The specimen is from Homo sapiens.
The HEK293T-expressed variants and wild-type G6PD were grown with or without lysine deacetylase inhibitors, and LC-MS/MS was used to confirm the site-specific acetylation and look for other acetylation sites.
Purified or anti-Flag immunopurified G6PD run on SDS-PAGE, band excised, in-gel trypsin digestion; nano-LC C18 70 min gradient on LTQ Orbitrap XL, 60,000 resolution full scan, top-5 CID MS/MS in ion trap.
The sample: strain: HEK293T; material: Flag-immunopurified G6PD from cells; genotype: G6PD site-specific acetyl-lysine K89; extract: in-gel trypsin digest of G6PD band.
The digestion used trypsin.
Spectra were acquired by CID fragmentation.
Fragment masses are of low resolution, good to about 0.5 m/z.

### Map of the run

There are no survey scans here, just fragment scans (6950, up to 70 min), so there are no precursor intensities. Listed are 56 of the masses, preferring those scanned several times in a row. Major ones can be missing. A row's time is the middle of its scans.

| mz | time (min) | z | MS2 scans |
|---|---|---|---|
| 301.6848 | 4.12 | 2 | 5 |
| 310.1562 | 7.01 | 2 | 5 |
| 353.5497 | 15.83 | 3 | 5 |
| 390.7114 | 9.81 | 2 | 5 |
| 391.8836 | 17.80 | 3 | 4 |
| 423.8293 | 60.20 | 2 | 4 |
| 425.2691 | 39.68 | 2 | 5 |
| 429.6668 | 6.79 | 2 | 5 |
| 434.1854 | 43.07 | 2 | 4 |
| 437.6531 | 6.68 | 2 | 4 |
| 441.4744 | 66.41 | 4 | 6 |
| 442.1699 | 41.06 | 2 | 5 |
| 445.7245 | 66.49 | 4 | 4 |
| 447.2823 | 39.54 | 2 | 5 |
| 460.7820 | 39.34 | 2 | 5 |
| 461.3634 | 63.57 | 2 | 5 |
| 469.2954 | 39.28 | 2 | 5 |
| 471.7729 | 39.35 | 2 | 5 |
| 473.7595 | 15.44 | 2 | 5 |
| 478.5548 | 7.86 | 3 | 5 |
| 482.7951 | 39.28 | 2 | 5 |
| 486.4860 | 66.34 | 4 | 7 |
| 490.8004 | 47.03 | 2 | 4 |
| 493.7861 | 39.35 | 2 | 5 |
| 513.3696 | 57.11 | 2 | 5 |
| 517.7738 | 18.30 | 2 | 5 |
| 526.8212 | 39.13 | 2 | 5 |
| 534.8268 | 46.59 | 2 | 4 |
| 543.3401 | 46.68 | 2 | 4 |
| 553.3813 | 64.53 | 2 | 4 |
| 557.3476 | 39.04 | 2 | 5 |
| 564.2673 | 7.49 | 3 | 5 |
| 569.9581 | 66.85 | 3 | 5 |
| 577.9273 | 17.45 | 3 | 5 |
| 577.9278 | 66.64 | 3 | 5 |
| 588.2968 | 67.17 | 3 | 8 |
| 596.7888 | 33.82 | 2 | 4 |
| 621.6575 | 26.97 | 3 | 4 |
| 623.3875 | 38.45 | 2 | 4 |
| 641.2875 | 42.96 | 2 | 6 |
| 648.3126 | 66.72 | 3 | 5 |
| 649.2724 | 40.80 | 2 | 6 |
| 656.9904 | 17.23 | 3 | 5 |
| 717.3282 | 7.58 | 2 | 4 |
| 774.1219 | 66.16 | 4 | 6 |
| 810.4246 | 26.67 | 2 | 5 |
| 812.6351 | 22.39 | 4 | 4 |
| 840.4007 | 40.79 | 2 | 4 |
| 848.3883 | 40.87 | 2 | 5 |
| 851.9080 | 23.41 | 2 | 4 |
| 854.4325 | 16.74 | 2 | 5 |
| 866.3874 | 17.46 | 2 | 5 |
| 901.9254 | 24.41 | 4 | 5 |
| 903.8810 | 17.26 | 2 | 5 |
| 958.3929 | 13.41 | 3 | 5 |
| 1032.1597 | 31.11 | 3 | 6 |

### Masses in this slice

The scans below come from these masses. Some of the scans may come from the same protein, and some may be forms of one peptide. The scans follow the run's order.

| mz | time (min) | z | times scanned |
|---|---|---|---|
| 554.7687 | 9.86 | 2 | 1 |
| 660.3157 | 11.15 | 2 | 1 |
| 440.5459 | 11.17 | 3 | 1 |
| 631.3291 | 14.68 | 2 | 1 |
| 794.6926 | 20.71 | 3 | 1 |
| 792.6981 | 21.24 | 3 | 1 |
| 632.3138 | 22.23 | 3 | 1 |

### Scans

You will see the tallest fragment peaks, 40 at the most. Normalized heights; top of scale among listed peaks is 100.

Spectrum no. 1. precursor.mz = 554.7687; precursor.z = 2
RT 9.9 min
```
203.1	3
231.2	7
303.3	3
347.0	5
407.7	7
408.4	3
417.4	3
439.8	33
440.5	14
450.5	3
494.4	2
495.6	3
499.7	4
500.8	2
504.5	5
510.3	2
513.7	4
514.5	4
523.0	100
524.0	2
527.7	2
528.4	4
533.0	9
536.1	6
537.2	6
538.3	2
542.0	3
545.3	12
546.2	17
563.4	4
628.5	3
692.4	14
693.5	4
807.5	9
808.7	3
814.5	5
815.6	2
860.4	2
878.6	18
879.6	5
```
First choice: TEADELM[Oxidation]KR (0.99)
Protein: Glucose-6-phosphate 1-dehydrogenase (G6PD, P11413)
Fragment annotation: 203.1 [a2], 231.2 [b2], 303.3 [y2], 347.0 [y5++], 439.8 [y7++], 504.5 [y8++], 563.4 [y4], 692.4 [y5], 693.5 [y5 isotope], 807.5 [y6], 808.7 [y6 isotope], 878.6 [y7], 879.6 [y7 isotope]

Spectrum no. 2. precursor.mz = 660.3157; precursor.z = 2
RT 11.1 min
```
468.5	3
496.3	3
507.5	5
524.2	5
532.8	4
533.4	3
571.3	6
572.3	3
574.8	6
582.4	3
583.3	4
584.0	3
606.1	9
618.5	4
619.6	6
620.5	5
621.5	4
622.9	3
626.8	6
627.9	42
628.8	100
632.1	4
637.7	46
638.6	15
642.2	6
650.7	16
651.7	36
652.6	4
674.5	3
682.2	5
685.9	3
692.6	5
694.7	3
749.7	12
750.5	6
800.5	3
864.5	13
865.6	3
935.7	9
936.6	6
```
First choice: GPTEADELM[Oxidation]K[Carbamidomethyl]R (0.70)
Protein: Glucose-6-phosphate 1-dehydrogenase (G6PD, P11413), if the peptide is right
Fragment annotation: 507.5 [y3], 571.3 [b6], 572.3 [b6 isotope], 651.7 [prec-H2O++], 749.7 [y5], 750.5 [y5 isotope], 864.5 [y6], 865.6 [y6 isotope], 935.7 [y7], 936.6 [y7 isotope]

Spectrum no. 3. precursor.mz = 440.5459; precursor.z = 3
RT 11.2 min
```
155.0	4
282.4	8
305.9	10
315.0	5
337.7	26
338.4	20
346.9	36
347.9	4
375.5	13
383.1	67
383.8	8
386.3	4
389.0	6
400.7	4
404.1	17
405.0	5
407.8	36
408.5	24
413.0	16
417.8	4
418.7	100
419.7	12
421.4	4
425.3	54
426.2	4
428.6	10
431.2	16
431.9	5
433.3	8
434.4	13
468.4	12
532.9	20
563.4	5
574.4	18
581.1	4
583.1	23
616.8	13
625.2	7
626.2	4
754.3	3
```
First choice: GPTEADE[Carbamidomethyl]LM[Oxidation]KR (0.20) / GPTEAD[Carbamidomethyl]ELM[Oxidation]KR (0.20) / GPTE[Carbamidomethyl]ADELM[Oxidation]KR (0.15)
Protein: Glucose-6-phosphate 1-dehydrogenase (G6PD, P11413), if the peptide is right
Fragment annotation for the first candidate: 155.0 [b2], 375.5 [y5++], 468.4 [y7++], 532.9 [y8++], 563.4 [y4], 574.4 [y9-H2O++], 583.1 [y9++]

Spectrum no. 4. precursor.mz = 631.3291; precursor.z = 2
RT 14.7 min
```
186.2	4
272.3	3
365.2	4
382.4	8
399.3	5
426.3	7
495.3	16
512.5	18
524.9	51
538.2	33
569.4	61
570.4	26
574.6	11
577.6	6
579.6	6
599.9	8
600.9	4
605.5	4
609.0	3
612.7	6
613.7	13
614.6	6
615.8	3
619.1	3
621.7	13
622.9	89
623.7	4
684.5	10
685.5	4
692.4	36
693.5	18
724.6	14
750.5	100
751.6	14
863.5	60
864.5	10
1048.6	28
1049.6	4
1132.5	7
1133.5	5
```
First choice: NVK[Carbamidomethyl]LPDAYER (0.90)
Protein: Glucose-6-phosphate 1-dehydrogenase (G6PD, P11413)
Fragment annotation: 186.2 [a2], 382.4 [b3-NH3], 399.3 [b3], 495.3 [b4-NH3], 512.5 [b4], 524.9 [y8++], 538.2 [y4], 574.6 [y9++], 724.6 [b6], 750.5 [y6], 751.6 [y6 isotope], 863.5 [y7], 864.5 [y7 isotope], 1048.6 [y8], 1049.6 [y8 isotope]

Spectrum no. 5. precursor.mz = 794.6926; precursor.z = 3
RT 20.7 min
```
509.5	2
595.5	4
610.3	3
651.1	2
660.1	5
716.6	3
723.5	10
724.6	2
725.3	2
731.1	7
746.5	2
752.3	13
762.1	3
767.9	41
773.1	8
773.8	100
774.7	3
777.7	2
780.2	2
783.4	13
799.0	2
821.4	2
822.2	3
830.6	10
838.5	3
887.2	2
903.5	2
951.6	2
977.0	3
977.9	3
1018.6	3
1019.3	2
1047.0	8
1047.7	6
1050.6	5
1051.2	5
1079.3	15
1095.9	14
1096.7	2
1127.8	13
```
First choice: KPGM[Oxidation]FFNPEESELDLTYGNR, carrying a sodium ion in place of a proton (+21.982 Da) at an undetermined site (0.60) / KP[Oxidation]GMFFNPEESELDLTYGNR plus a sodium ion in place of a proton (+21.982 Da), site not determined (0.30)
Protein: Glucose-6-phosphate 1-dehydrogenase (G6PD, P11413)
Fragment annotation for the first candidate: 595.5 [y10++], 610.3 [y5], 660.1 [y11++], 716.6 [b12++], 723.5 [y6], 773.1 [y13++ or b13++], 887.2 [b15++], 903.5 [y15++], 951.6 [y8], 977.0 [y16++], 1050.6 [y17++], 1079.3 [y18++], 1127.8 [y19++]

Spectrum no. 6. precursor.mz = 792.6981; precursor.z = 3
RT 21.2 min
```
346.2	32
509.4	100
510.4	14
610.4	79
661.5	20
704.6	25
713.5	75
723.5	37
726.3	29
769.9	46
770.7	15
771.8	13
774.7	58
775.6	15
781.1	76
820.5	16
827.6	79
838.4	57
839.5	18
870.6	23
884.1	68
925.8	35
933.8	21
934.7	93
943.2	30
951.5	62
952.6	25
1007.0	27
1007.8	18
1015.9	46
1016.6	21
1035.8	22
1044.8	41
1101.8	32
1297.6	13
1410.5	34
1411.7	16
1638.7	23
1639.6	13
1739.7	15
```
First choice: KP[Oxidation]GM[Oxidation]FFNPEESELDLTYGNR (0.60) / KP[Oxidation]GMFFNP[Oxidation]EESELDLTYGNR (0.05) / KPGM[Oxidation]FFNP[Oxidation]EESELDLTYGNR (0.05)
Protein: Glucose-6-phosphate 1-dehydrogenase (G6PD, P11413), if the peptide is right
Fragment annotation for the first candidate: 346.2 [y3], 509.4 [y4], 510.4 [y4 isotope], 610.4 [y5], 704.6 [b12-H2O++ or y12-H2O++], 713.5 [y12++ or b12++], 723.5 [y6], 769.9 [b13++], 820.5 [y7-H2O], 827.6 [b14++], 838.4 [y7], 839.5 [y7 isotope], 884.1 [b15++], 934.7 [b16++], 951.5 [y8 or b8], 1007.0 [b17-H2O++], 1015.9 [b17++], 1035.8 [b18-H2O++], 1044.8 [b18++], 1101.8 [b19++]

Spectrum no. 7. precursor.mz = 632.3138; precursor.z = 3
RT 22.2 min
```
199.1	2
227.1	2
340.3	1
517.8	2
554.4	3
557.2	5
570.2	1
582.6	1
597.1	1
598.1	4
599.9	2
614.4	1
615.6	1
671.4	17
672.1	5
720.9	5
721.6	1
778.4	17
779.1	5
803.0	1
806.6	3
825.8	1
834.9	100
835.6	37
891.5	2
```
First choice: LILDVFC[Carbamidomethyl]GSQM[Oxidation]H[Carbamidomethyl]FVR (0.70)
Protein: Glucose-6-phosphate 1-dehydrogenase (G6PD, P11413), if the peptide is right
Fragment annotation: 199.1 [a2], 227.1 [b2], 517.8 [y8++], 554.4 [b5], 557.2 [y13+++], 598.1 [y9++], 671.4 [y10++], 720.9 [y11++], 778.4 [y12++], 834.9 [y13++]

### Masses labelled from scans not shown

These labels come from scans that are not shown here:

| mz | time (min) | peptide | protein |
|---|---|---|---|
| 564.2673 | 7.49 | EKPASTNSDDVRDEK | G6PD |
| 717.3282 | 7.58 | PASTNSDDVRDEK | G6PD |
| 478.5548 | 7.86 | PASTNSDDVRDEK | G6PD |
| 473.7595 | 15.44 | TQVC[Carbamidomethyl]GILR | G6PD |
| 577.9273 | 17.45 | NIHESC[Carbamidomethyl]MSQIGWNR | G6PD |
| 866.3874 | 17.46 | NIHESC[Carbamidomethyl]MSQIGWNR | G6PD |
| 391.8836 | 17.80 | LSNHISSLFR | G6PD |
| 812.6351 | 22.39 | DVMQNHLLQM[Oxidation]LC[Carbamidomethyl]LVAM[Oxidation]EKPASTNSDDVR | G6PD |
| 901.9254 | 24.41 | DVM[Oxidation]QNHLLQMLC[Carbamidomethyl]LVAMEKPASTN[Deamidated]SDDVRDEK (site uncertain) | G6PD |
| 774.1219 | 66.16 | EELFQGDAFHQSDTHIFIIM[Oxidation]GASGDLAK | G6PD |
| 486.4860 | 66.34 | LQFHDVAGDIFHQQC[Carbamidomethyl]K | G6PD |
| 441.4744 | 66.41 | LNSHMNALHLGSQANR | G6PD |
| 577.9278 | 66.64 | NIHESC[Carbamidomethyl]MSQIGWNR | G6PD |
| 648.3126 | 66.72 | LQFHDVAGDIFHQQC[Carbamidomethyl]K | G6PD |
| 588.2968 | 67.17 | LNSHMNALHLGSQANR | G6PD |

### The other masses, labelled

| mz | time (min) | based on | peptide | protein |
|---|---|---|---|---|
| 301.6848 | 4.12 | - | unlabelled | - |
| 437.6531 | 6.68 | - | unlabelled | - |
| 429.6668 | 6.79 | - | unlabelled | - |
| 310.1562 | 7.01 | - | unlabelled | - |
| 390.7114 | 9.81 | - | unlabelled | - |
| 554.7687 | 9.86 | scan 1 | TEADELM[Oxidation]KR | G6PD |
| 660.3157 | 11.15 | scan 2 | GPTEADELM[Oxidation]K[Carbamidomethyl]R (uncertain) | G6PD, if the peptide is right |
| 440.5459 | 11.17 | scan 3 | GPTEADE[Carbamidomethyl]LM[Oxidation]KR (only a guess) | G6PD, if the peptide is right |
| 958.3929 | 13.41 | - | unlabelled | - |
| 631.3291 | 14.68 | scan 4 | NVK[Carbamidomethyl]LPDAYER | G6PD |
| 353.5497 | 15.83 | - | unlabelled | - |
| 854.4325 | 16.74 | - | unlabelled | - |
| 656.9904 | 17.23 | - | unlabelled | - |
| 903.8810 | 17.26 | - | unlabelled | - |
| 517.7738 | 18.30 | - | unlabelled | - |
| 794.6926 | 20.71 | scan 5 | KPGM[Oxidation]FFNPEESELDLTYGNR plus a sodium ion in place of a proton (+21.982 Da), site not determined (site uncertain) | G6PD |
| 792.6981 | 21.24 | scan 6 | KP[Oxidation]GM[Oxidation]FFNPEESELDLTYGNR (uncertain) | G6PD, if the peptide is right |
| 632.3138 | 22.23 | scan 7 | LILDVFC[Carbamidomethyl]GSQM[Oxidation]H[Carbamidomethyl]FVR (uncertain) | G6PD, if the peptide is right |
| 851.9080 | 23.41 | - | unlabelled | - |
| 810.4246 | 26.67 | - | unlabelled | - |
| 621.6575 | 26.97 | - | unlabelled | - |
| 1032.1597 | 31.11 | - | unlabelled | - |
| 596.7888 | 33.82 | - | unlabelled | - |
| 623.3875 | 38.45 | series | probably a PEG-type polymer or detergent, one of a series with steps of C2H4O | - |
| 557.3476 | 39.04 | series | probably a PEG-type polymer or detergent, one of a series with steps of C2H4O | - |
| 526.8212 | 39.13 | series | probably a PEG-type polymer or detergent, one of a series with steps of C2H4O | - |
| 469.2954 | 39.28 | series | probably a PEG-type polymer or detergent, one of a series with steps of C2H4O | - |
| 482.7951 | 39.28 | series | probably a PEG-type polymer or detergent, one of a series with steps of C2H4O | - |
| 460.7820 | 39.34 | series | probably a PEG-type polymer or detergent, one of a series with steps of C2H4O | - |
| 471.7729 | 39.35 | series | probably a PEG-type polymer or detergent, one of a series with steps of C2H4O | - |
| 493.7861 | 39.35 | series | probably a PEG-type polymer or detergent, one of a series with steps of C2H4O | - |
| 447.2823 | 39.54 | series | probably a PEG-type polymer or detergent, one of a series with steps of C2H4O | - |
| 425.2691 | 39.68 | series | probably a PEG-type polymer or detergent, one of a series with steps of C2H4O | - |
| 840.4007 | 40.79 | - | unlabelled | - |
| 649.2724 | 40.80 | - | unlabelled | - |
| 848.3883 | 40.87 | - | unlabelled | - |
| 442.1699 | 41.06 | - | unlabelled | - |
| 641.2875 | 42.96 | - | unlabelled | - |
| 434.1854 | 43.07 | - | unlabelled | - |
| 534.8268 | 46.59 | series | probably a PEG-type polymer or detergent, one of a series with steps of C2H4O | - |
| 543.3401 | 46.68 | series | probably a PEG-type polymer or detergent, one of a series with steps of C2H4O | - |
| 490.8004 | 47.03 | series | probably a PEG-type polymer or detergent, one of a series with steps of C2H4O | - |
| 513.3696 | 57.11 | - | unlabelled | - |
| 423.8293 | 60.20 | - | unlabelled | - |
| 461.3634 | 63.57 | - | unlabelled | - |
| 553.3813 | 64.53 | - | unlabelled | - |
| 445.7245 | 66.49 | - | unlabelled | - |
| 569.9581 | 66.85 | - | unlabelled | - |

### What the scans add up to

- Scans 1, 4 and 5: 3 peptides of Glucose-6-phosphate 1-dehydrogenase (G6PD, P11413). These scans cover residues 408-427, 430-439 and 490-498 of its 515 residues. Scans 2, 3, 6 and 7 may belong here too.